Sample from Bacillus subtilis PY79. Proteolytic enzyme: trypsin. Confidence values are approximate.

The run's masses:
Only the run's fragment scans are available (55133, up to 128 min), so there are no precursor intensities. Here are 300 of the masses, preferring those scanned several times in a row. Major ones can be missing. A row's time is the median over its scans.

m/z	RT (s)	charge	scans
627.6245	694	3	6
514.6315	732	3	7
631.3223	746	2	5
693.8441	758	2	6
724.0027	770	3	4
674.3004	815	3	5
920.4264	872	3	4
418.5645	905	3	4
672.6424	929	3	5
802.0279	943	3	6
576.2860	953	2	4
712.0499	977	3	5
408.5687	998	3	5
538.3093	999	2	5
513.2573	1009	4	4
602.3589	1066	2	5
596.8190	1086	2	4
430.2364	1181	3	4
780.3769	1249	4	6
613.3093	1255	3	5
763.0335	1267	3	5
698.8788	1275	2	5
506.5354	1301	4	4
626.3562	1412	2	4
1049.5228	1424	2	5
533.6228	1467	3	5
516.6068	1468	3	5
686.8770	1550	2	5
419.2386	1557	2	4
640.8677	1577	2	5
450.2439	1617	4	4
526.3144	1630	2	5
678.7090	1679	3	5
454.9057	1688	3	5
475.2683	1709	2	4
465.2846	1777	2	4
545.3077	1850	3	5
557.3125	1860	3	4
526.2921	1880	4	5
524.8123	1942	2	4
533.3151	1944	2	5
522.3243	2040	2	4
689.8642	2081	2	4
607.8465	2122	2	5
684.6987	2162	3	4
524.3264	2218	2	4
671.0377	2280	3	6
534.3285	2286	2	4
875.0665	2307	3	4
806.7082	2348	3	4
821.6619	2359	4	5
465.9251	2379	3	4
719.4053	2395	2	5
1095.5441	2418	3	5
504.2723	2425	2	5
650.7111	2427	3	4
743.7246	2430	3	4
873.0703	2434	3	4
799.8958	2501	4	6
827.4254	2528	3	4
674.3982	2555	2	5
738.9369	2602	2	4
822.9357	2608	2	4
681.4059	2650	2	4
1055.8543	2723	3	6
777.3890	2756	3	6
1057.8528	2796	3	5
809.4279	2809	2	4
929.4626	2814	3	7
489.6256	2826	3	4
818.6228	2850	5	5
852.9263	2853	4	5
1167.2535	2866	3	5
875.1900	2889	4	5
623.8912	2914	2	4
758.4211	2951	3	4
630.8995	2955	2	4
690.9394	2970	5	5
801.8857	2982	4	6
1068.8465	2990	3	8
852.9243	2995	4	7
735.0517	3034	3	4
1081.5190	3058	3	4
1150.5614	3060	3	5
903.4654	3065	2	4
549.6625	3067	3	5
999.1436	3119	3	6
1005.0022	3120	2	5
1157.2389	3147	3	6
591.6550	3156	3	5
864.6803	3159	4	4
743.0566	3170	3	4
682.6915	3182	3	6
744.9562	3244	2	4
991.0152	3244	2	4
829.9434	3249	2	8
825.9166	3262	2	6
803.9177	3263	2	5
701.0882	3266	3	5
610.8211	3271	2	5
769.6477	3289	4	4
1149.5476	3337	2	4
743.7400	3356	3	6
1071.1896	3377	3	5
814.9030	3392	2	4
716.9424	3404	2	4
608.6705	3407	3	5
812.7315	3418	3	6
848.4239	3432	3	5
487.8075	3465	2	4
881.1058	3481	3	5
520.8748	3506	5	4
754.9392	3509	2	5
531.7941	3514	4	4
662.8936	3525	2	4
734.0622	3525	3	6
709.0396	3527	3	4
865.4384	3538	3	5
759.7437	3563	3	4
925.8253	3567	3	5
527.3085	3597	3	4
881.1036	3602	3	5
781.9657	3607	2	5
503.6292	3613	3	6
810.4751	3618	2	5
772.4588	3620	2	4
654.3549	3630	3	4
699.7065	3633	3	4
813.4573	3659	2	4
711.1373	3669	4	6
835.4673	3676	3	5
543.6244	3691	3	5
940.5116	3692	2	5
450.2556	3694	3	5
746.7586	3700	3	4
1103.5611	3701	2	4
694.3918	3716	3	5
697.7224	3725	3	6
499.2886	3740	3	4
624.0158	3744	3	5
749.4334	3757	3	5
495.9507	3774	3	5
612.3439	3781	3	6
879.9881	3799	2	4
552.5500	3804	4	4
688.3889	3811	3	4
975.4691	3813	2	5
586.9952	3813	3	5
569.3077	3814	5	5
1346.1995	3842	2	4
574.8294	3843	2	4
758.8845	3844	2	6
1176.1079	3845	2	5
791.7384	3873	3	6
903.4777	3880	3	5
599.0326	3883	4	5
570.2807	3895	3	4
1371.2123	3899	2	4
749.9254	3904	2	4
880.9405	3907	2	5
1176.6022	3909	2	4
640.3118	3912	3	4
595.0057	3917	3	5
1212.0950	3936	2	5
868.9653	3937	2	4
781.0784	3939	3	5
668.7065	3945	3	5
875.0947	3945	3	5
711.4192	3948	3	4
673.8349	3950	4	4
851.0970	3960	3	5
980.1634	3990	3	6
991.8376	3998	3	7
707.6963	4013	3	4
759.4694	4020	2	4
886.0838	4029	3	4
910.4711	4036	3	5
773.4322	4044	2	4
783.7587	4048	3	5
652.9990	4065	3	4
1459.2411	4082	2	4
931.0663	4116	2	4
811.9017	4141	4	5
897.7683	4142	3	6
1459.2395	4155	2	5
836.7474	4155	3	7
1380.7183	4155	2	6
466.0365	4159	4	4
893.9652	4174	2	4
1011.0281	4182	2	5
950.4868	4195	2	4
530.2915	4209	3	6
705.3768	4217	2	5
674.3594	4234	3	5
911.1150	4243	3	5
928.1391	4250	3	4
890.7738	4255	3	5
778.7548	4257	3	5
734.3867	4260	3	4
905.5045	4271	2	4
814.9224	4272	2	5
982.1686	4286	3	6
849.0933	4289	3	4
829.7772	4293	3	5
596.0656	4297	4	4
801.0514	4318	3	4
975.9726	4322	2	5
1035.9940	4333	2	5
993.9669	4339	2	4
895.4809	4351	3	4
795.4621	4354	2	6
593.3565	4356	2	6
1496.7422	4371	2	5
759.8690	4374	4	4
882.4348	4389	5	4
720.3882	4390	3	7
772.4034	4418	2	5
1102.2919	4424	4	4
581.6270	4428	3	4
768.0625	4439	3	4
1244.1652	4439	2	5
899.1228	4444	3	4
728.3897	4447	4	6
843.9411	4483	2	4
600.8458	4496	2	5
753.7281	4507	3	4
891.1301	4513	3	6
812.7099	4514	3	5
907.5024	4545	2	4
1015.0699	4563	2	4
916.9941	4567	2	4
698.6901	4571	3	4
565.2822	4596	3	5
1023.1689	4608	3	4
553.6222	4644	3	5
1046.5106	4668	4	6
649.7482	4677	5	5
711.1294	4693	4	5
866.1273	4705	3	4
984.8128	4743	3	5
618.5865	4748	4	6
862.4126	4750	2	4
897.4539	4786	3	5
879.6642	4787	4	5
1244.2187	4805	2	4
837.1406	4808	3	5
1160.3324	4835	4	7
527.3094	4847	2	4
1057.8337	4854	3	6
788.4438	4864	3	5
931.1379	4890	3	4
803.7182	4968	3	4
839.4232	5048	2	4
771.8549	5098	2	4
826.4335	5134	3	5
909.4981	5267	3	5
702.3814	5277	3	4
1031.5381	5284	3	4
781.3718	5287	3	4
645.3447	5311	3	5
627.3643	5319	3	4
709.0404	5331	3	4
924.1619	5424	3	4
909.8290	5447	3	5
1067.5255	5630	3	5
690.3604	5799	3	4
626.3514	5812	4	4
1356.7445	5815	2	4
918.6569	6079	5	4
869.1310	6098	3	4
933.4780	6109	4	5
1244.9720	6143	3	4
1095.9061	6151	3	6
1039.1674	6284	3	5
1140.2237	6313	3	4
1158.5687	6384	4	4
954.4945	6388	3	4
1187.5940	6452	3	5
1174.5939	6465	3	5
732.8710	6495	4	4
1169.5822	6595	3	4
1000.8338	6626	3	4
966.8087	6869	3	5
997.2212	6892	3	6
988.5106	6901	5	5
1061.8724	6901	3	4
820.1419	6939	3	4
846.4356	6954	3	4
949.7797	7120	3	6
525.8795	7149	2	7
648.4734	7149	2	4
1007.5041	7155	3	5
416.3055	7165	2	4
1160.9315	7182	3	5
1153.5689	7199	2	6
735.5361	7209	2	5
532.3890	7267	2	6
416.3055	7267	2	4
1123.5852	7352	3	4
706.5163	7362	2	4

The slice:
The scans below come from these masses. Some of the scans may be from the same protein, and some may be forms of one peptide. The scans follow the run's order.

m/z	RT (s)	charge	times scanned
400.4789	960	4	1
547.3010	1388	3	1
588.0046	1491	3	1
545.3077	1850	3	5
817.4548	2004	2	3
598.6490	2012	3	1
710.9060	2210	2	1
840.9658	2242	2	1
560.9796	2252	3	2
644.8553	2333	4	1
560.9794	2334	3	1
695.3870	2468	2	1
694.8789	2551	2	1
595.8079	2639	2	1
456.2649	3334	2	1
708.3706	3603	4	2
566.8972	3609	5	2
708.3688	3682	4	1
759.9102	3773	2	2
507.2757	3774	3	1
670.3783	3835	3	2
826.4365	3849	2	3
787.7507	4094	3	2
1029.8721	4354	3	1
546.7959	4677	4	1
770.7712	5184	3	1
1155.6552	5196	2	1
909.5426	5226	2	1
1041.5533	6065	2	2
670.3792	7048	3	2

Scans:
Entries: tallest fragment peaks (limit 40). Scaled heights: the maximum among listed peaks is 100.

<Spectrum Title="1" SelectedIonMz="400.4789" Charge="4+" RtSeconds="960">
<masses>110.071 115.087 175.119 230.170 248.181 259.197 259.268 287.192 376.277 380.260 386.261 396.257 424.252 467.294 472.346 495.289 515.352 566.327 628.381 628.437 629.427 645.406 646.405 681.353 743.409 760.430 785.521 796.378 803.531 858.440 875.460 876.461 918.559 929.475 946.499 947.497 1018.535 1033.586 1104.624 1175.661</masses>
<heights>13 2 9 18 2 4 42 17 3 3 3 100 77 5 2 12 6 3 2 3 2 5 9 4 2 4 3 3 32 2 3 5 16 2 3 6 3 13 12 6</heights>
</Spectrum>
Candidates, best first:
- (tmt)-GHAADDGTLK(tmt)R: 99%
Fragment annotation:
- a(2)+, 396.257
- b(2)+, 424.252
- y(5)+, 803.531
- intact tag, 230.170
- b(1)+, 287.192
- y(6)+, 918.559
- y(7)+, 1033.586
- H immonium, 110.071
- y(8)+, 1104.624
- b(3)+, 495.289
- y(1)+, 175.119
- y(9)+, 1175.661
- y(2)-NH3+, 515.352
- a(3)+, 467.294
- a(1)+, 259.197
- b(5)+, 681.353
- y(3)-NH3+, 628.437
- b(4)+, 566.327
- y(5)-H2O+, 785.521
- b(6)+, 796.378

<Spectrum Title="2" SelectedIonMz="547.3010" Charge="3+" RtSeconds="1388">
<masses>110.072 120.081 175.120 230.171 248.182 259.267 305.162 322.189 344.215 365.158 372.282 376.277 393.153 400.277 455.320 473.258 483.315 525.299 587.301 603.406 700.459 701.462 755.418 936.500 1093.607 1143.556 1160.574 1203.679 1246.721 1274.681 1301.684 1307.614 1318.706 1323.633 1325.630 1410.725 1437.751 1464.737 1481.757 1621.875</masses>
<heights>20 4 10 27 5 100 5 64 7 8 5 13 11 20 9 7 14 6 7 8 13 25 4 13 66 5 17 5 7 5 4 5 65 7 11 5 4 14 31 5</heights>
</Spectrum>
Candidates, best first:
- (tmt)-NENTGTK(tmt)DFR: 99%
Fragment annotation:
- b(8)+, 1318.706
- y(2)+, 322.189
- intact tag, 230.171
- y(1)+, 175.120
- b(2)+, 473.258
- b(1)+, 344.215
- b(3)+, 587.301
- b(7)+, 1203.679
- y(2)-NH3+, 305.162
- b(8)-NH3+, 1301.684
- F immonium, 120.081

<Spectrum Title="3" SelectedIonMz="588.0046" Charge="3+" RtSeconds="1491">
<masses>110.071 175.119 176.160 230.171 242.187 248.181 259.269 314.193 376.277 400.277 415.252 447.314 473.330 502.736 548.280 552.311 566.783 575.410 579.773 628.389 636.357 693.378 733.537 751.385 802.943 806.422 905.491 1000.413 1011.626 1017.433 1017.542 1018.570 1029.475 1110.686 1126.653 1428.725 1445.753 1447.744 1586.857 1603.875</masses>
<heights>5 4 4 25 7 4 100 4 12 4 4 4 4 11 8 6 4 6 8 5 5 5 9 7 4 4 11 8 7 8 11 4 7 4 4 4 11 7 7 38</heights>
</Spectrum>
Candidates, best first:
- K(tmt)YDDYDK(tmt)K(tmt): 40%
- (tmt)-KYDDYDK(tmt)K(tmt): 30%
Fragment annotation (best match):
- intact tag, 230.171
- y(1)+, 376.277
- y(2)+, 733.537
- b(4)+, 751.385
- y(4)+, 1011.626
- b(6)+, 1029.475
- b(3)+, 636.357
- y(5)+, 1126.653

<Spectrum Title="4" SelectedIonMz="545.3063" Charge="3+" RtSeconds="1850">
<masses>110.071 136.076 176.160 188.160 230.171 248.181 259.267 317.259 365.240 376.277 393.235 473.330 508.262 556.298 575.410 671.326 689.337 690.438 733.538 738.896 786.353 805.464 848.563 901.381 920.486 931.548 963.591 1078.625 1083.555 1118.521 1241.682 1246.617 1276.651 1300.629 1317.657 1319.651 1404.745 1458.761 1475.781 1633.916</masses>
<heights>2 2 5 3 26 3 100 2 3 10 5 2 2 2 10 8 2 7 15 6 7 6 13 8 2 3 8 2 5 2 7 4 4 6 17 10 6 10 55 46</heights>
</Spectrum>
Candidates, best first:
- (tmt)-YDDYDK(tmt)K(tmt): 75%
- (tmt)-YDYDDK(tmt)K(tmt): 25%
Fragment annotation (best match):
- parent+, 1633.916
- intact tag, 230.171
- y(2)+, 733.538
- y(3)+, 848.563
- y(1)+, 376.277
- b(5)+, 901.381
- y(6)+, 1241.682
- b(4)+, 786.353
- b(1)+, 393.235
- a(1)+, 365.240
- b(2)+, 508.262
- Y immonium, 136.076

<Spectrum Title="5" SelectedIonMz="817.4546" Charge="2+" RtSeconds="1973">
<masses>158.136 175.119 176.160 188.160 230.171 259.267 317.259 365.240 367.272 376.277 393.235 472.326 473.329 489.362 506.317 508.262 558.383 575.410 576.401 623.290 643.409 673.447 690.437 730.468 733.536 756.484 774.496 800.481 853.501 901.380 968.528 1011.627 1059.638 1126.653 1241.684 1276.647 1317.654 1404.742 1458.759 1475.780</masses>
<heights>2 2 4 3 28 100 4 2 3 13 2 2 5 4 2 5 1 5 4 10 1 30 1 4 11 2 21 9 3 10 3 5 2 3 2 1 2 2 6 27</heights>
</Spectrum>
Candidates, best first:
- (tmt)-YDDYDK(tmt)K(tmt): 99%
Fragment annotation:
- intact tag, 230.171
- y(1)+, 376.277
- y(2)+, 733.536
- b(3)+, 623.290
- b(5)+, 901.380
- b(2)+, 508.262
- y(4)+, 1011.627
- y(5)+, 1126.653
- y(4)++, 506.317
- a(1)+, 365.240
- b(1)+, 393.235
- y(6)+, 1241.684

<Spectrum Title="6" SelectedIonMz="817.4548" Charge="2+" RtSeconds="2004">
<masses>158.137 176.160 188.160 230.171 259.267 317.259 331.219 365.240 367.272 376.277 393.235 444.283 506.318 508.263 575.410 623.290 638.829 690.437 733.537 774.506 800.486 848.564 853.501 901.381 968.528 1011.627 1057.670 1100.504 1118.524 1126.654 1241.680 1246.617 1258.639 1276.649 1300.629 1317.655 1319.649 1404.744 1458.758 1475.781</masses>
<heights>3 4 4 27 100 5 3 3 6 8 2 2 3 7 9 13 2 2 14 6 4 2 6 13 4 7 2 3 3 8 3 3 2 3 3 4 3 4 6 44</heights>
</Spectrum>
Same precursor as scan 5. Recurring here: scan 5's b(3)+, b(5)+, y(1)+, y(2)+, y(4)+, y(4)++, y(5)+ and y(6)+.
Candidates, best first:
- (tmt)-YDDYDK(tmt)K(tmt): 99%
Fragment annotation:
- intact tag, 230.171
- y(2)+, 733.537
- b(5)+, 901.381
- b(3)+, 623.290
- y(5)+, 1126.654
- y(1)+, 376.277
- b(2)+, 508.263
- y(4)+, 1011.627
- y(4)++, 506.318
- y(6)+, 1241.680
- a(1)+, 365.240
- b(1)+, 393.235
- y(3)+, 848.564
- b(6)+, 1258.639

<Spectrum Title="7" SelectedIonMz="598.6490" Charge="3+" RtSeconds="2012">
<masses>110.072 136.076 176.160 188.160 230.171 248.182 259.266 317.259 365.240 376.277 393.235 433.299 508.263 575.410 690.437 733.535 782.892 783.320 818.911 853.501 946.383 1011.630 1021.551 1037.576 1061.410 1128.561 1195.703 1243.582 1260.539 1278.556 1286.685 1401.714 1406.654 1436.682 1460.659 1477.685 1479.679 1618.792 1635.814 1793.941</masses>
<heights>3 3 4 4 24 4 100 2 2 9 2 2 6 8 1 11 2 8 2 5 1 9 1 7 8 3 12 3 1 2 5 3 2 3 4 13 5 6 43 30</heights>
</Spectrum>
Candidates, best first:
- (tmt)-YDC(cam)DYDK(tmt)K(tmt): 99%
Fragment annotation:
- parent+, 1793.941
- intact tag, 230.171
- y(2)+, 733.535
- y(1)+, 376.277
- y(4)+, 1011.630
- b(4)+, 783.320
- b(6)+, 1061.410
- b(2)+, 508.263
- y(6)+, 1286.685
- Y immonium, 136.076
- y(7)+, 1401.714
- b(1)+, 393.235
- a(1)+, 365.240
- b(5)+, 946.383

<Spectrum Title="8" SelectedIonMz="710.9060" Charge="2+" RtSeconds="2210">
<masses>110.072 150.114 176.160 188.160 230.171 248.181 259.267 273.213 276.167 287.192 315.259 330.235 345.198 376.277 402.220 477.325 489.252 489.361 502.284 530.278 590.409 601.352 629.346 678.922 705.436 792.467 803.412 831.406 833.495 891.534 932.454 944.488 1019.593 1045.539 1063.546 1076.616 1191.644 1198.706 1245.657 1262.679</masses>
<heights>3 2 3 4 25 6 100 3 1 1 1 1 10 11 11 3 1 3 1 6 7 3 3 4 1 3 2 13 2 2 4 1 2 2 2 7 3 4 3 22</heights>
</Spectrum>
Candidates, best first:
- (tmt)-GDQVSDTLK(tmt): 99%
Fragment annotation:
- intact tag, 230.171
- b(6)+, 831.406
- y(1)+, 376.277
- b(2)+, 402.220
- y(3)+, 590.409
- b(3)+, 530.278
- b(7)+, 932.454
- y(5)+, 792.467
- a(4)+, 601.352
- b(4)+, 629.346
- y(2)+, 489.361
- b(8)+, 1045.539
- y(7)+, 1019.593
- a(6)+, 803.412
- y(6)+, 891.534
- a(3)+, 502.284
- y(4)+, 705.436
- b(1)+, 287.192

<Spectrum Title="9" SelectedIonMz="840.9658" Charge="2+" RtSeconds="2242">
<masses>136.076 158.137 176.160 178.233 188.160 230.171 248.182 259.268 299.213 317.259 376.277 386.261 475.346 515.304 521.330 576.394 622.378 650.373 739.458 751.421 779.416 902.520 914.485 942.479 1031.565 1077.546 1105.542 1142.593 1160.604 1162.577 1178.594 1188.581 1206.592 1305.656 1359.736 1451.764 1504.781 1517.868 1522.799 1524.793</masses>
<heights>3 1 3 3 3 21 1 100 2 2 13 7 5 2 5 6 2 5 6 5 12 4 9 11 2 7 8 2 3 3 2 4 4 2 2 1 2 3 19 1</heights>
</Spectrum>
Candidates, best first:
- YK(tmt)EEYYTVK(tmt): 99%
Fragment annotation:
- intact tag, 230.171
- y(1)+, 376.277
- b(4)+, 779.416
- b(5)+, 942.479
- a(5)+, 914.485
- b(6)+, 1105.542
- a(6)+, 1077.546
- y(4)+, 739.458
- y(3)+, 576.394
- b(2)+, 521.330
- a(4)+, 751.421
- b(3)+, 650.373
- y(2)+, 475.346
- b(7)+, 1206.592
- y(5)+, 902.520
- b(7)-H2O+, 1188.581
- y(8)+, 1517.868
- y(7)+, 1160.604
- Y immonium, 136.076
- a(7)+, 1178.594
- y(6)+, 1031.565
- b(8)+, 1305.656
- y(7)-H2O+, 1142.593
- a(3)+, 622.378

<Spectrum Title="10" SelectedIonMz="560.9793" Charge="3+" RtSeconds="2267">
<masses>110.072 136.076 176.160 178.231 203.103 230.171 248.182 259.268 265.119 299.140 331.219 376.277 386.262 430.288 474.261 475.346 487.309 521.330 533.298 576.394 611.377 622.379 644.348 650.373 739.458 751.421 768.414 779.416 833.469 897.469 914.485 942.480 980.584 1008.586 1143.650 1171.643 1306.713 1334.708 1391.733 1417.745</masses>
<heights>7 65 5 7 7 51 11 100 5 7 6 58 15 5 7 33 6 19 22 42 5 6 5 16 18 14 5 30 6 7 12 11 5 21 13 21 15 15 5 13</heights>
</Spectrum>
The same neutral mass as scan 9, in a different charge state and at about the same time. Recurring here: that scan's b(2)+, b(3)+, b(4)+, b(5)+, y(1)+, y(2)+, y(3)+ and y(4)+.
Candidates, best first:
- YK(tmt)EEYYTVK(tmt): 99%
Fragment annotation:
- Y immonium, 136.076
- y(1)+, 376.277
- intact tag, 230.171
- y(3)+, 576.394
- y(2)+, 475.346
- b(4)+, 779.416
- b(2)+, 521.330
- y(4)+, 739.458
- b(3)+, 650.373
- a(4)+, 751.421
- a(5)+, 914.485
- b(5)+, 942.480
- internal K(tmt)E, 487.309
- a(3)+, 622.379
- internal YT, 265.119

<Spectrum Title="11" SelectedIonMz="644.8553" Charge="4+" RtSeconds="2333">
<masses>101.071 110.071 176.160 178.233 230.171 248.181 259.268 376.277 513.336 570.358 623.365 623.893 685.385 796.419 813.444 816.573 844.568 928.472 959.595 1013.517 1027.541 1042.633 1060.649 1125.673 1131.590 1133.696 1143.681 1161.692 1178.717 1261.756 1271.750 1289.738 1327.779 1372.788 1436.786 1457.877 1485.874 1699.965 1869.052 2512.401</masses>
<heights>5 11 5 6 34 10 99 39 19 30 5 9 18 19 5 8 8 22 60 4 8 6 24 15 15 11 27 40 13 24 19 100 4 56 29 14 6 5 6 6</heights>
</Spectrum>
Candidates, best first:
- (tmt)-K(tmt)TGVDTTQM(ox)IVDQDGHK(tmt): 99%
Fragment annotation:
- b(5)+, 959.595
- b(9)-CH4SO+, 1372.788
- b(7)+, 1161.692
- y(1)+, 376.277
- intact tag, 230.171
- y(3)+, 570.358
- b(9)+, 1436.786
- b(7)-H2O+, 1143.681
- b(6)+, 1060.649
- y(6)+, 928.472
- y(5)-NH3+, 796.419
- b(8)-H2O+, 1271.750
- y(2)+, 513.336
- y(4)+, 685.385
- H immonium, 110.071
- a(7)+, 1133.696
- a(4)+, 816.573
- b(4)+, 844.568
- y(7)+, 1027.541
- b(6)-H2O+, 1042.633
- b(10)-CH4SO+, 1485.874
- y(5)+, 813.444
- Q immonium, 101.071
- b(12)-CH4SO+, 1699.965

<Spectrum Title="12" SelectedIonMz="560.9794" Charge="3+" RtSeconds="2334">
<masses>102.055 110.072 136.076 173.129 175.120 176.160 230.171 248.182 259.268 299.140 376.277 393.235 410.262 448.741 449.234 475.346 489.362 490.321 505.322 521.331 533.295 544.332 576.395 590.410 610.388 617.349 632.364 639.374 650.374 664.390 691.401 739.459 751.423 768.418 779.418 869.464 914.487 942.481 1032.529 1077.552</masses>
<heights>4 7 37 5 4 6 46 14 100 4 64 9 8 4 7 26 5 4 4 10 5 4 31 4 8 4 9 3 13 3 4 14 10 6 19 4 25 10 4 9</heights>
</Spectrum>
The same precursor as scan 10. The peaks in common include scan 10's b(2)+, b(3)+, b(4)+, b(5)+, y(1)+, y(2)+, y(3)+ and y(4)+.
Candidates, best first:
- YK(tmt)EEYYTVK(tmt): 99%
Fragment annotation:
- y(1)+, 376.277
- intact tag, 230.171
- Y immonium, 136.076
- y(3)+, 576.395
- y(2)+, 475.346
- a(5)+, 914.487
- b(4)+, 779.418
- y(4)+, 739.459
- b(3)+, 650.374
- b(5)+, 942.481
- b(2)+, 521.331
- a(4)+, 751.423
- b(3)-H2O+, 632.364
- E immonium, 102.055

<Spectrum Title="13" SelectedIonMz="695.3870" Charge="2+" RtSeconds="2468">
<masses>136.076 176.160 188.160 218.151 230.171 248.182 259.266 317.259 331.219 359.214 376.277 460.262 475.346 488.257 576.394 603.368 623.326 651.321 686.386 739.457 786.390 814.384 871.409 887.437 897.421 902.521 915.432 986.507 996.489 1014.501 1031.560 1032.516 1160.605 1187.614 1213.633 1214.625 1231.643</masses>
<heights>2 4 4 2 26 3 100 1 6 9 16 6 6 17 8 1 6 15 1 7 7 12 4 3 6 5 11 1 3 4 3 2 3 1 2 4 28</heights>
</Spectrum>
Relative to scan 10, this peptide measures about 291.16 Da lighter. Recurring here: scan 10's y(1)+, y(2)+, y(3)+ and y(4)+. Moved by the same mass: scan 10's b(3)+ to 359.214 (b(1)+ here), b(4)+ to 488.257 (b(2)+ here), b(5)+ to 651.321 (b(3)+ here).
Candidates, best first:
- (tmt)-EEYYTVK(tmt): 99%
Fragment annotation:
- intact tag, 230.171
- b(2)+, 488.257
- y(1)+, 376.277
- b(3)+, 651.321
- b(4)+, 814.384
- b(5)+, 915.432
- b(1)+, 359.214
- y(3)+, 576.394
- a(4)+, 786.390
- y(4)+, 739.457
- b(5)-H2O+, 897.421
- y(2)+, 475.346
- a(1)+, 331.219
- a(2)+, 460.262
- a(3)+, 623.326
- y(5)+, 902.521
- b(6)+, 1014.501
- y(6)+, 1031.560
- b(6)-H2O+, 996.489
- a(5)+, 887.437
- Y immonium, 136.076
- a(6)+, 986.507
- parent-H2O++, 686.386

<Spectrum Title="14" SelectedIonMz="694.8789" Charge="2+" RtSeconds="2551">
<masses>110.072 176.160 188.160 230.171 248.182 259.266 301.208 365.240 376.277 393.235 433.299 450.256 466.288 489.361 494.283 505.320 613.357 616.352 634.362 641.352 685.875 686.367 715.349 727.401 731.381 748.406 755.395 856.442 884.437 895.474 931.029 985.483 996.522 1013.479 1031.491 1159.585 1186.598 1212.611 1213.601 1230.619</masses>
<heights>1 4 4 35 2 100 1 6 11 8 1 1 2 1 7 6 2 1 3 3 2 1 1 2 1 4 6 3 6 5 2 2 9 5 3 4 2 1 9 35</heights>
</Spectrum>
Candidates, best first:
- (tmt)-YTFNEEK(tmt): 99%
Fragment annotation:
- intact tag, 230.171
- y(1)+, 376.277
- y(6)+, 996.522
- b(1)+, 393.235
- b(2)+, 494.283
- b(5)+, 884.437
- b(4)+, 755.395
- y(2)+, 505.320
- a(1)+, 365.240
- y(5)+, 895.474
- b(6)+, 1013.479
- y(4)+, 748.406
- y(3)+, 634.362
- b(3)+, 641.352
- a(5)+, 856.442
- a(6)+, 985.483
- a(3)+, 613.357
- a(2)+, 466.288
- a(4)+, 727.401
- parent-H2O++, 685.875
- parent-NH3++, 686.367
- y(4)-NH3+, 731.381
- y(3)-H2O+, 616.352

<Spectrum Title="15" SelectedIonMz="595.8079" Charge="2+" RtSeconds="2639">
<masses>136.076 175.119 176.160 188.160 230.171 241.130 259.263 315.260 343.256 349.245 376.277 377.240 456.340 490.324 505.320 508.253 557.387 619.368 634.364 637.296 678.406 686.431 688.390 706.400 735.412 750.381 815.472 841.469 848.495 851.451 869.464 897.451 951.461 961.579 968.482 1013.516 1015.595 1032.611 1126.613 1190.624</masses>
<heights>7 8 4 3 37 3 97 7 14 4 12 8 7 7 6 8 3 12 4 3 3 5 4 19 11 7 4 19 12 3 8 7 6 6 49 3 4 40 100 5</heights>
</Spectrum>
Candidates, best first:
- (tmt)-FIESYM(ox)R: 85%
- (tmt)-FLESYM(ox)R: 5%
Fragment annotation (best match):
- intact tag, 230.171
- b(4)+, 706.400
- a(5)+, 841.469
- b(3)+, 619.368
- b(1)+, 377.240
- y(1)+, 175.119
- y(4)-CH4SO+, 508.253
- b(5)+, 869.464
- Y immonium, 136.076
- b(2)+, 490.324
- y(6)-CH4SO+, 750.381
- b(4)-H2O+, 688.390
- a(1)+, 349.245
- y(5)-CH4SO+, 637.296
- b(5)-H2O+, 851.451
- a(4)+, 678.406

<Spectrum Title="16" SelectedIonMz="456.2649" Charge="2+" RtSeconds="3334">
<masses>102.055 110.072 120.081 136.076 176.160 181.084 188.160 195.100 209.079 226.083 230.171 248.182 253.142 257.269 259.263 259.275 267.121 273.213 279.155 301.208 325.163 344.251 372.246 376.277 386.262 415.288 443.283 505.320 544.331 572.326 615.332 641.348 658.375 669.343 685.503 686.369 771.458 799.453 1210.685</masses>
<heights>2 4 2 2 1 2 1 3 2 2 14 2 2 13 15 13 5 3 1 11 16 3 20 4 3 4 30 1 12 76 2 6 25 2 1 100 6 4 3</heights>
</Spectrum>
Candidates, best first: none found

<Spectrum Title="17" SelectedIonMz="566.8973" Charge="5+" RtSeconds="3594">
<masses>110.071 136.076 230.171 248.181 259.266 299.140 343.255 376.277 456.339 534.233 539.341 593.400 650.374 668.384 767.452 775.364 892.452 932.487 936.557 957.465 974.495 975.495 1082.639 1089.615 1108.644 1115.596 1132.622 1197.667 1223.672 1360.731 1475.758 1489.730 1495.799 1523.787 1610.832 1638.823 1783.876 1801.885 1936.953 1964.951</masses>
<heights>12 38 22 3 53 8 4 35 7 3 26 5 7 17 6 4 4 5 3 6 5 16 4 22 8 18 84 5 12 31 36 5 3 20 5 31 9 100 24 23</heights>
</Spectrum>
Candidates, best first:
- YYDHDK(tmt)K(tmt)DYDYVVEYK(tmt): 90%
Fragment annotation:
- b(10)+, 1801.885
- Y immonium, 136.076
- y(1)+, 376.277
- y(2)+, 539.341
- a(11)+, 1936.953
- b(11)+, 1964.951
- intact tag, 230.171
- b(8)+, 1523.787
- y(3)+, 668.384
- H immonium, 110.071
- b(10)-H2O+, 1783.876
- a(2)+, 299.140
- y(3)-H2O+, 650.374
- y(4)+, 767.452
- a(8)+, 1495.799

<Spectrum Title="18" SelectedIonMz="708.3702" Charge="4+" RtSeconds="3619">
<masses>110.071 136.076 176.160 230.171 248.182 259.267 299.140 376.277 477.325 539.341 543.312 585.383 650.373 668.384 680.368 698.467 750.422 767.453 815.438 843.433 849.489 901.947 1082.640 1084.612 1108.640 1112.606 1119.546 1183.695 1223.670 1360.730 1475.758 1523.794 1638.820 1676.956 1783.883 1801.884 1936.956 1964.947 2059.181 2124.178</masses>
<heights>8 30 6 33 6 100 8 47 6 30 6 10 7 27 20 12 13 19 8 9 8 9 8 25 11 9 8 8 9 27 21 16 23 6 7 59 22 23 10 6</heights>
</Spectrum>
Same neutral mass as scan 17, in a different charge state and at about the same time. Shared peaks include scan 17's b(8)+, b(10)+, b(11)+, y(1)+, y(2)+, y(3)+ and y(4)+.
Candidates, best first:
- YYDHDK(tmt)K(tmt)DYDYVVEYK(tmt): 90%
Fragment annotation:
- b(10)+, 1801.884
- y(1)+, 376.277
- intact tag, 230.171
- Y immonium, 136.076
- y(2)+, 539.341
- y(3)+, 668.384
- b(11)+, 1964.947
- a(11)+, 1936.956
- y(4)+, 767.453
- b(8)+, 1523.794
- y(4)-NH3+, 750.422
- y(5)-NH3+, 849.489
- H immonium, 110.071
- a(2)+, 299.140
- b(10)-H2O+, 1783.883
- y(3)-H2O+, 650.373

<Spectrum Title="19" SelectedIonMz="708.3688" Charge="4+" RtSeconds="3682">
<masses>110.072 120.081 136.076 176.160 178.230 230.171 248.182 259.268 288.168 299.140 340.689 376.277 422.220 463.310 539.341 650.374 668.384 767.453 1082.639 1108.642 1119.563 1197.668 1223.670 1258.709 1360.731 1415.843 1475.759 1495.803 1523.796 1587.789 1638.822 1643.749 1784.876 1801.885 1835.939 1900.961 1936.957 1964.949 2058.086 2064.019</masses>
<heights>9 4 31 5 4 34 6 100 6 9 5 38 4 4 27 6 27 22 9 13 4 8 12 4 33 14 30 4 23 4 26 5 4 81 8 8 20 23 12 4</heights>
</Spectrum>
Same neutral mass as scan 17, at another charge. Shared peaks include that scan's b(8)+, b(10)+, b(11)+, y(1)+, y(2)+, y(3)+ and y(4)+.
Candidates, best first:
- YYDHDK(tmt)K(tmt)DYDYVVEYK(tmt): 90%
Fragment annotation:
- b(10)+, 1801.885
- y(1)+, 376.277
- intact tag, 230.171
- Y immonium, 136.076
- y(3)+, 668.384
- y(2)+, 539.341
- b(8)+, 1523.796
- b(11)+, 1964.949
- y(4)+, 767.453
- a(11)+, 1936.957
- H immonium, 110.072
- a(2)+, 299.140
- y(3)-H2O+, 650.374
- a(8)+, 1495.803
- b(12)+, 2064.019

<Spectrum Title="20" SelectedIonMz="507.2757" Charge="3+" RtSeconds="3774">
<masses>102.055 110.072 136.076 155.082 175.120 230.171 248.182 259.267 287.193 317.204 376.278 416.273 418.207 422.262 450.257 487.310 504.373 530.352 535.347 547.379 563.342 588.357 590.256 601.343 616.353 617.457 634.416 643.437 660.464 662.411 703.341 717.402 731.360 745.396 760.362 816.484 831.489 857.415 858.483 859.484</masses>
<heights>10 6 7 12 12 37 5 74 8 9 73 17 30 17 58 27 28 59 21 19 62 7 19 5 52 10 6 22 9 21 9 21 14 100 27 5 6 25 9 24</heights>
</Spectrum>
Candidates, best first:
- (tmt)-GYIVPGLGDAGDR picked at isotope +1: 99%
Fragment annotation:
- b(3)+, 563.342
- b(2)+, 450.257
- intact tag, 230.171
- y(4)+, 418.207
- y(8)+, 760.362
- y(9)+, 857.415
- b(4)+, 662.411
- a(3)+, 535.347
- y(6)+, 590.256
- a(2)+, 422.262
- y(1)+, 175.120
- y(7)+, 703.341
- b(1)+, 287.193
- Y immonium, 136.076
- a(4)+, 634.416
- b(6)+, 816.484

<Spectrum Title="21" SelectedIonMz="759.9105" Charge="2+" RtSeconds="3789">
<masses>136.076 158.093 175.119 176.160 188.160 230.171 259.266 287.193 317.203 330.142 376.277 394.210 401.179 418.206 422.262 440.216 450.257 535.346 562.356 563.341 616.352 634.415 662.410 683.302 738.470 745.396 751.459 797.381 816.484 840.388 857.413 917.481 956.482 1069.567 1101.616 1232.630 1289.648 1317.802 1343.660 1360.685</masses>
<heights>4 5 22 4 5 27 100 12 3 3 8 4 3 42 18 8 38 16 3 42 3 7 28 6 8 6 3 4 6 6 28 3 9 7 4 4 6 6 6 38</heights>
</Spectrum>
Candidates, best first:
- (tmt)-GYIVPGLGDAGDR: 99%
Fragment annotation:
- b(3)+, 563.341
- y(4)+, 418.206
- b(2)+, 450.257
- b(4)+, 662.410
- y(9)+, 857.413
- intact tag, 230.171
- y(1)+, 175.119
- a(2)+, 422.262
- a(3)+, 535.346
- b(1)+, 287.193
- y(10)+, 956.482
- internal PGLGD, 440.216
- a(4)+, 634.415
- y(11)+, 1069.567
- y(9)-NH3+, 840.388
- b(6)+, 816.484
- y(1)-NH3+, 158.093
- Y immonium, 136.076
- b(9)+, 1101.616
- y(12)+, 1232.630
- y(4)-NH3+, 401.179
- y(3)-NH3+, 330.142

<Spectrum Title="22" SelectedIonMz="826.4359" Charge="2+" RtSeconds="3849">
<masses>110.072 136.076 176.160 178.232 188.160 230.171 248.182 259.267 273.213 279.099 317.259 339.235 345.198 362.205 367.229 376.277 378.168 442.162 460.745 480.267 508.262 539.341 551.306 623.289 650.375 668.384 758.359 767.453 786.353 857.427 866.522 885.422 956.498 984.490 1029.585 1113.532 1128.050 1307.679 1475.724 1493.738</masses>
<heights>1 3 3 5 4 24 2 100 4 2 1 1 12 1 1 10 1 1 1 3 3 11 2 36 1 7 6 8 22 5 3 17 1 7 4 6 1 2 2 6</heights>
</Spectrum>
Relative to scan 19, this peptide measures about 1178.59 Da lighter. The peaks in common include that scan's y(1)+, y(2)+, y(3)+ and y(4)+. Shifted by that mass: that scan's b(8)+ to 345.198 (b(1)+ here), b(10)+ to 623.289 (b(3)+ here), b(11)+ to 786.353 (b(4)+ here), b(12)+ to 885.422 (b(5)+ here).
Candidates, best first:
- (tmt)-DYDYVVEYK(tmt): 99%
Fragment annotation:
- b(3)+, 623.289
- intact tag, 230.171
- b(4)+, 786.353
- b(5)+, 885.422
- b(1)+, 345.198
- y(2)+, 539.341
- y(1)+, 376.277
- y(4)+, 767.453
- b(6)+, 984.490
- y(3)+, 668.384
- b(7)+, 1113.532
- a(4)+, 758.359
- a(5)+, 857.427
- y(6)+, 1029.585
- Y immonium, 136.076
- a(2)+, 480.267
- b(2)+, 508.262
- y(5)+, 866.522
- internal YD, 279.099
- y(8)+, 1307.679
- internal YDY, 442.162
- a(6)+, 956.498
- y(3)-H2O+, 650.375
- internal DYV, 378.168

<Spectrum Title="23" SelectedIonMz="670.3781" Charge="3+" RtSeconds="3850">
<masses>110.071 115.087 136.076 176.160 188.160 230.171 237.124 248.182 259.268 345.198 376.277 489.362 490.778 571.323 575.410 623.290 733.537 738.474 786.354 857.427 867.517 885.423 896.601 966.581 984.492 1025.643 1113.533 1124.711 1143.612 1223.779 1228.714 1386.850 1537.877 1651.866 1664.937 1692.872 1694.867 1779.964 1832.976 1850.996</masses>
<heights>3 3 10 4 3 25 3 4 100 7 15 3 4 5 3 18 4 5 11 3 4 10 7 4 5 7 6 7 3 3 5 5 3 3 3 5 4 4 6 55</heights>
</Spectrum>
Against scan 22, the neutral mass is about 357.26 Da heavier. Shared peaks include scan 22's b(1)+, b(3)+, b(4)+, b(5)+, b(6)+, b(7)+ and y(1)+. Shifted by that mass: scan 22's y(2)+ to 896.601 (y(3)+ here), y(3)+ to 1025.643 (y(4)+ here), y(4)+ to 1124.711 (y(5)+ here), y(5)+ to 1223.779 (y(6)+ here), y(6)+ to 1386.850 (y(7)+ here).
Candidates, best first:
- (tmt)-DYDYVVEYK(tmt)K(tmt): 99%
Fragment annotation:
- intact tag, 230.171
- b(3)+, 623.290
- y(1)+, 376.277
- b(4)+, 786.354
- Y immonium, 136.076
- b(5)+, 885.423
- b(1)+, 345.198
- y(5)+, 1124.711
- y(3)+, 896.601
- y(4)+, 1025.643
- b(7)+, 1113.533
- y(7)+, 1386.850
- b(6)+, 984.492
- y(2)+, 733.537
- y(9)+, 1664.937
- y(6)+, 1223.779
- a(5)+, 857.427

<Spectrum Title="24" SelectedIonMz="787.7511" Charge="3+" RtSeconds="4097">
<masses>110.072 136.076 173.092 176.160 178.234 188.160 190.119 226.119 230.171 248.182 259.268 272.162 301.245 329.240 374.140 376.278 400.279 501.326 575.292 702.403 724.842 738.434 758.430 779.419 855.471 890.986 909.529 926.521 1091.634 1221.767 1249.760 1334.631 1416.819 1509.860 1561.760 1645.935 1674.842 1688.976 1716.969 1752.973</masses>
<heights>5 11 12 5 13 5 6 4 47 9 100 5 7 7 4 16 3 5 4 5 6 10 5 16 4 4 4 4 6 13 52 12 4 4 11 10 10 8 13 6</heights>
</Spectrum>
Candidates, best first:
- (tmt)-ANITEAESVM(ox)ITADQYK(tmt) picked at isotope +3: 40%
Fragment annotation:
- intact tag, 230.171
- y(1)+, 376.278
- Y immonium, 136.076
- b(14)-NH3+, 1674.842
- b(5)+, 758.430

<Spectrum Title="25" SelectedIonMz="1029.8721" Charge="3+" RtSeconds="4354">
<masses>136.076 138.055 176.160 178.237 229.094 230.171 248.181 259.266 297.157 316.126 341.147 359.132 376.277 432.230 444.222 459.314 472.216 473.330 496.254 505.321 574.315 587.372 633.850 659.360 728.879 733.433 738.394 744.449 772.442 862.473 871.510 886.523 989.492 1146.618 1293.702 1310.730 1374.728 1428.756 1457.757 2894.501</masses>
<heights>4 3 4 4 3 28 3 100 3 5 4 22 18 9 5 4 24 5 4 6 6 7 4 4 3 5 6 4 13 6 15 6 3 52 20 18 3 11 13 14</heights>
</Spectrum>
Candidates, best first:
- (tmt)-SNK(tmt)ENDFYPVNQSEIEEVEK(tmt) picked at isotope +2: 85%
Fragment annotation:
- b(6)+, 1146.618
- intact tag, 230.171
- y(1)+, 376.277
- y(2)+, 505.321
- y(5)+, 862.473
- y(4)+, 733.433
- Y immonium, 136.076
- b(8)++, 728.879

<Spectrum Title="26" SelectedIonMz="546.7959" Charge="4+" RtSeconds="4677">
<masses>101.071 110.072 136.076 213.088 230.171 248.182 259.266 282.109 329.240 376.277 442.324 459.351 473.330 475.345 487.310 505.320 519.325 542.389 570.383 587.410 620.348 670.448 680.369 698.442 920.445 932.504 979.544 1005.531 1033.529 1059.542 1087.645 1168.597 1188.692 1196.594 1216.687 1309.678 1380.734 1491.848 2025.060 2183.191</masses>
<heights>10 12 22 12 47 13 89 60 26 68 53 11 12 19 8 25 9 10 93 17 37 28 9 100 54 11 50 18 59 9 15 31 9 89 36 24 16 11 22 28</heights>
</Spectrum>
Candidates, best first:
- (tmt)-HHSDVDIYIAALDEK(tmt): 99%
Fragment annotation:
- b(8)+, 1196.594
- y(1)+, 376.277
- b(7)+, 1033.529
- b(6)+, 920.445
- intact tag, 230.171
- y(3)+, 620.348
- a(8)+, 1168.597
- y(2)+, 505.320
- b(9)+, 1309.678
- Y immonium, 136.076
- a(7)+, 1005.531
- H immonium, 110.072
- y(2)-H2O+, 487.310

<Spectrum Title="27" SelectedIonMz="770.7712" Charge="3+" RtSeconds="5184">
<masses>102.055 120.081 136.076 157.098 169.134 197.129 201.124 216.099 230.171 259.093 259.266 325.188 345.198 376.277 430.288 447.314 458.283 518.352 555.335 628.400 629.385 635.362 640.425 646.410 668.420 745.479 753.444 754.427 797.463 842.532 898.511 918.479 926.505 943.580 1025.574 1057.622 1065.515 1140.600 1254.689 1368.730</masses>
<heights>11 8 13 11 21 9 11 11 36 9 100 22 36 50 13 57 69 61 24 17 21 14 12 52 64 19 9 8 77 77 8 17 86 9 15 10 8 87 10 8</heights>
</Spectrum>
Candidates, best first:
- (tmt)-DLPLEEVDINTPVQAAK(tmt): 99%
Fragment annotation:
- b(8)+, 1140.600
- b(6)+, 926.505
- y(6)+, 842.532
- b(5)+, 797.463
- b(2)+, 458.283
- b(4)+, 668.420
- y(3)+, 518.352
- y(2)+, 447.314
- y(4)+, 646.410
- y(1)+, 376.277
- b(1)+, 345.198
- intact tag, 230.171
- b(3)+, 555.335
- internal PVQ, 325.188
- y(4)-NH3+, 629.385
- internal PV-CO, 169.134
- y(5)+, 745.479
- y(4)-H2O+, 628.400
- b(7)+, 1025.574
- a(2)+, 430.288
- a(4)+, 640.425
- E immonium, 102.055
- internal NT, 216.099
- y(8)+, 1057.622
- internal PV, 197.129
- y(7)+, 943.580
- internal EE, 259.093
- a(6)+, 898.511

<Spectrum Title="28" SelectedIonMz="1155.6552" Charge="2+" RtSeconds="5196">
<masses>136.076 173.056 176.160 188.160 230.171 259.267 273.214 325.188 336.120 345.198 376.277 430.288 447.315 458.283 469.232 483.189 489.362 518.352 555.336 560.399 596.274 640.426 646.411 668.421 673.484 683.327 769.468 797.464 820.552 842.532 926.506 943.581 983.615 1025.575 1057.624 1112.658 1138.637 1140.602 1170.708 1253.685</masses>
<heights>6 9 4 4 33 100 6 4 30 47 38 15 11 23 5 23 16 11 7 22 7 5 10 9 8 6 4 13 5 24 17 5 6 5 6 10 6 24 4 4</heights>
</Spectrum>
Same neutral mass as scan 27, in a different charge state and at about the same time. Shared peaks include that scan's b(8)+, y(1)+, y(2)+, y(3)+, y(4)+, y(6)+, y(7)+ and y(8)+.
Candidates, best first:
- (tmt)-DLPLEEVDINTPVQAAK(tmt): 99%
Fragment annotation:
- b(1)+, 345.198
- y(1)+, 376.277
- intact tag, 230.171
- y(6)+, 842.532
- b(8)+, 1140.602
- b(2)+, 458.283
- b(6)+, 926.506
- a(2)+, 430.288
- b(5)+, 797.464
- y(3)+, 518.352
- y(2)+, 447.315
- y(4)+, 646.411
- b(4)+, 668.421
- b(3)+, 555.336
- internal PLEEVD, 683.327
- y(8)+, 1057.624
- y(7)+, 943.581
- b(7)+, 1025.575
- a(4)+, 640.426
- internal PLEE, 469.232
- a(5)+, 769.468
- y(9)+, 1170.708
- b(9)+, 1253.685
- internal PVQ, 325.188

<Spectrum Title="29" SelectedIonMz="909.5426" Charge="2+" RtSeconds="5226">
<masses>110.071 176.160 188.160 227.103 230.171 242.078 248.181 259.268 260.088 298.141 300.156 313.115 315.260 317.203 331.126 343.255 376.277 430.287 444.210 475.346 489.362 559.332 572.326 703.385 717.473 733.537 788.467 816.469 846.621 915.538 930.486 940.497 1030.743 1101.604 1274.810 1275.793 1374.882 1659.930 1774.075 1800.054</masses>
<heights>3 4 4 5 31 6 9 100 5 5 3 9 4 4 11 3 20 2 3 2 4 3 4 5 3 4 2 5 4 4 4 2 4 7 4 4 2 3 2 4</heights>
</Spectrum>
Candidates, best first:
- (tmt)-SIEGSLVADVEIK(tmt): 90%
Fragment annotation:
- intact tag, 230.171
- y(1)+, 376.277
- b(9)+, 1101.604
- b(6)+, 816.469
- b(5)+, 703.385
- b(1)+, 317.203
- y(2)+, 489.362
- b(7)+, 915.538
- y(4)+, 717.473
- b(3)+, 559.332
- b(2)+, 430.287

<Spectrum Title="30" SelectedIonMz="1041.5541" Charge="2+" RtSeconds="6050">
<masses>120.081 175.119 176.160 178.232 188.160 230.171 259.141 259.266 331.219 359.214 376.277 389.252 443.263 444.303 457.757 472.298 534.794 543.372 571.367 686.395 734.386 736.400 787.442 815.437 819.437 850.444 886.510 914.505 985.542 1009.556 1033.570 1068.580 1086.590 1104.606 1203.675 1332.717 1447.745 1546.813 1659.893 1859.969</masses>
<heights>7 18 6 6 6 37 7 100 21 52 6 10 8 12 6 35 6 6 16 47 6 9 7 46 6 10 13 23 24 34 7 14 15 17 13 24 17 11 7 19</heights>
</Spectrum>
Candidates, best first:
- (tmt)-ELVDEVATLM(ox)AFEITR: 99%
Fragment annotation:
- b(1)+, 359.214
- b(4)+, 686.395
- b(5)+, 815.437
- intact tag, 230.171
- b(2)+, 472.298
- parent-CH4SO++, 1009.556
- y(12)-CH4SO+, 1332.717
- b(7)+, 985.542
- b(6)+, 914.505
- a(1)+, 331.219
- y(1)+, 175.119
- y(13)-CH4SO+, 1447.745
- y(10)-CH4SO+, 1104.606
- b(3)+, 571.367
- b(8)+, 1086.590
- b(8)-H2O+, 1068.580
- a(6)+, 886.510
- y(11)-CH4SO+, 1203.675
- a(2)+, 444.303
- b(12)-H2O+, 1546.813
- y(3)+, 389.252
- y(6)+, 736.400
- y(9)-CH4SO+, 1033.570
- a(5)+, 787.442
- y(2)-NH3+, 259.141
- F immonium, 120.081
- y(15)-CH4SO+, 1659.893
- a(3)+, 543.372
- y(7)-CH4SO+, 819.437

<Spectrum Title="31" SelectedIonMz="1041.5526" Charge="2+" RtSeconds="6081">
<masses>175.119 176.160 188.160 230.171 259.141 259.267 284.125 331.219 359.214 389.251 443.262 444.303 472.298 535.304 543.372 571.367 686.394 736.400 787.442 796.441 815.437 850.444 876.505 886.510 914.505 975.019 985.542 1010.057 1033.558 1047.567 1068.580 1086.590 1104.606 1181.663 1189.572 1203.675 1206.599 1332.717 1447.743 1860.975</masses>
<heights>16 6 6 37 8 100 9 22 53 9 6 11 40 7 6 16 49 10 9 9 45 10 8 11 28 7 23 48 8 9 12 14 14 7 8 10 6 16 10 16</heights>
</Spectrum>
Same precursor as scan 30. Recurring here: scan 30's b(4)+, b(5)+, b(6)+, b(7)+, b(8)+, y(1)+, y(3)+ and y(6)+.
Candidates, best first:
- (tmt)-ELVDEVATLM(ox)AFEITR: 99%
Fragment annotation:
- b(1)+, 359.214
- b(4)+, 686.394
- b(5)+, 815.437
- b(2)+, 472.298
- intact tag, 230.171
- b(6)+, 914.505
- b(7)+, 985.542
- a(1)+, 331.219
- b(3)+, 571.367
- y(1)+, 175.119
- y(12)-CH4SO+, 1332.717
- y(10)-CH4SO+, 1104.606
- b(8)+, 1086.590
- b(8)-H2O+, 1068.580
- a(2)+, 444.303
- a(6)+, 886.510
- y(11)-CH4SO+, 1203.675
- y(13)-CH4SO+, 1447.743
- y(6)+, 736.400
- y(3)+, 389.251
- a(5)+, 787.442
- y(2)-NH3+, 259.141
- b(9)-H2O+, 1181.663
- a(3)+, 543.372

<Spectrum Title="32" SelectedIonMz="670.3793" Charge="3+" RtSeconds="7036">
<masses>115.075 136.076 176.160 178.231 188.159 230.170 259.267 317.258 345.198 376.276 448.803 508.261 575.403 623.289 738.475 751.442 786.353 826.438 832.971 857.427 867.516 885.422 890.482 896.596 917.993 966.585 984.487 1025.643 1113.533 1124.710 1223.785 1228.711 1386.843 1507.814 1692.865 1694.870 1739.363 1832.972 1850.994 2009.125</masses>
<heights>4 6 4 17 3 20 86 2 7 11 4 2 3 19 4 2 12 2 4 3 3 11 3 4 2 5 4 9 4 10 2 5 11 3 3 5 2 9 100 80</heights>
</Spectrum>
Same precursor as scan 23, but 53 min later. Recurring here: scan 23's b(6)+, b(7)+, y(1)+, y(3)+, y(4)+, y(5)+, y(6)+ and y(7)+.
Candidates, best first:
- (tmt)-DYDYVVEYK(tmt)K(tmt): 99%
Fragment annotation:
- parent+, 2009.125
- intact tag, 230.170
- b(3)+, 623.289
- b(4)+, 786.353
- b(5)+, 885.422
- y(1)+, 376.276
- y(7)+, 1386.843
- y(5)+, 1124.710
- y(4)+, 1025.643
- b(1)+, 345.198
- Y immonium, 136.076
- y(9)++, 832.971
- b(7)+, 1113.533
- y(3)+, 896.596
- y(3)++, 448.803
- b(6)+, 984.487
- a(5)+, 857.427
- y(6)+, 1223.785
- b(2)+, 508.261
- y(8)++, 751.442

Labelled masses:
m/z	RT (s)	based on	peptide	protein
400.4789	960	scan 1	(tmt)-GHAADDGTLK(tmt)R	yugO
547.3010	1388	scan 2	(tmt)-NENTGTK(tmt)DFR	upp
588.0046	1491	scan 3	K(tmt)YDDYDK(tmt)K(tmt) (only a guess)	cotC, if the peptide is right
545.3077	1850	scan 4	(tmt)-YDDYDK(tmt)K(tmt) (uncertain)	cotC, if the peptide is right
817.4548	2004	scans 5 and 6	(tmt)-YDDYDK(tmt)K(tmt)	cotC
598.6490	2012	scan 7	(tmt)-YDC(cam)DYDK(tmt)K(tmt)	cotC
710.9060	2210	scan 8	(tmt)-GDQVSDTLK(tmt)	ppnKA
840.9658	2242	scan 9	YK(tmt)EEYYTVK(tmt)	cotC
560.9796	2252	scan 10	YK(tmt)EEYYTVK(tmt)	cotC
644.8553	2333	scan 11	(tmt)-K(tmt)TGVDTTQM(ox)IVDQDGHK(tmt)	iolC
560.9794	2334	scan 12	YK(tmt)EEYYTVK(tmt)	cotC
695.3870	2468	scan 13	(tmt)-EEYYTVK(tmt)	cotC
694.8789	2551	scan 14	(tmt)-YTFNEEK(tmt)	iolC
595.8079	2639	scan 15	(tmt)-FIESYM(ox)R	iolC
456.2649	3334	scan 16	unlabelled	-
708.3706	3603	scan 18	YYDHDK(tmt)K(tmt)DYDYVVEYK(tmt)	cotC
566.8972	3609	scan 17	YYDHDK(tmt)K(tmt)DYDYVVEYK(tmt)	cotC
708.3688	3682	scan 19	YYDHDK(tmt)K(tmt)DYDYVVEYK(tmt)	cotC
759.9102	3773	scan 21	(tmt)-GYIVPGLGDAGDR	upp
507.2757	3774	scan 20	(tmt)-GYIVPGLGDAGDR picked at isotope +1	upp
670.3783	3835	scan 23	(tmt)-DYDYVVEYK(tmt)K(tmt)	cotC
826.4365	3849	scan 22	(tmt)-DYDYVVEYK(tmt)	cotC
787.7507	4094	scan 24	(tmt)-ANITEAESVM(ox)ITADQYK(tmt) picked at isotope +3 (only a guess)	yugO, if the peptide is right
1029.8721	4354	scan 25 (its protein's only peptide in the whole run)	(tmt)-SNK(tmt)ENDFYPVNQSEIEEVEK(tmt) picked at isotope +2	yxxD (rests on one peptide)
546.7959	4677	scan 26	(tmt)-HHSDVDIYIAALDEK(tmt)	upp
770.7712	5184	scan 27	(tmt)-DLPLEEVDINTPVQAAK(tmt)	upp
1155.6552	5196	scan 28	(tmt)-DLPLEEVDINTPVQAAK(tmt)	upp
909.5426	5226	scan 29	(tmt)-SIEGSLVADVEIK(tmt)	ppnKA
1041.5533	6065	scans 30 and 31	(tmt)-ELVDEVATLM(ox)AFEITR	upp
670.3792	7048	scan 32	(tmt)-DYDYVVEYK(tmt)K(tmt)	cotC

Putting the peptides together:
- Scans 2, 20, 21, 26, 27, 28, 30 and 31: 5 peptides of Uracil phosphoribosyltransferase (upp, P39149). These scans cover residues 21-63, 173-187 and 192-204 of its 209 residues.
- Scans 5, 6, 7, 9, 10, 12, 13, 17, 18, 19, 22, 23 and 32: 7 peptides of Spore coat protein C (cotC, P07790). These scans cover residues 7-15 and 30-61 of its 66 residues. Scans 3 and 4 may belong here too.
- Scans 8 and 29: 2 peptides of NAD kinase 1 (ppnKA, O31612). These scans cover residues 9-17 and 128-140 of its 266 residues.
- Scans 11, 14 and 15: 3 peptides of 5-dehydro-2-deoxygluconokinase (iolC, P42414). These scans cover residues 3-9 and 74-97 of its 325 residues.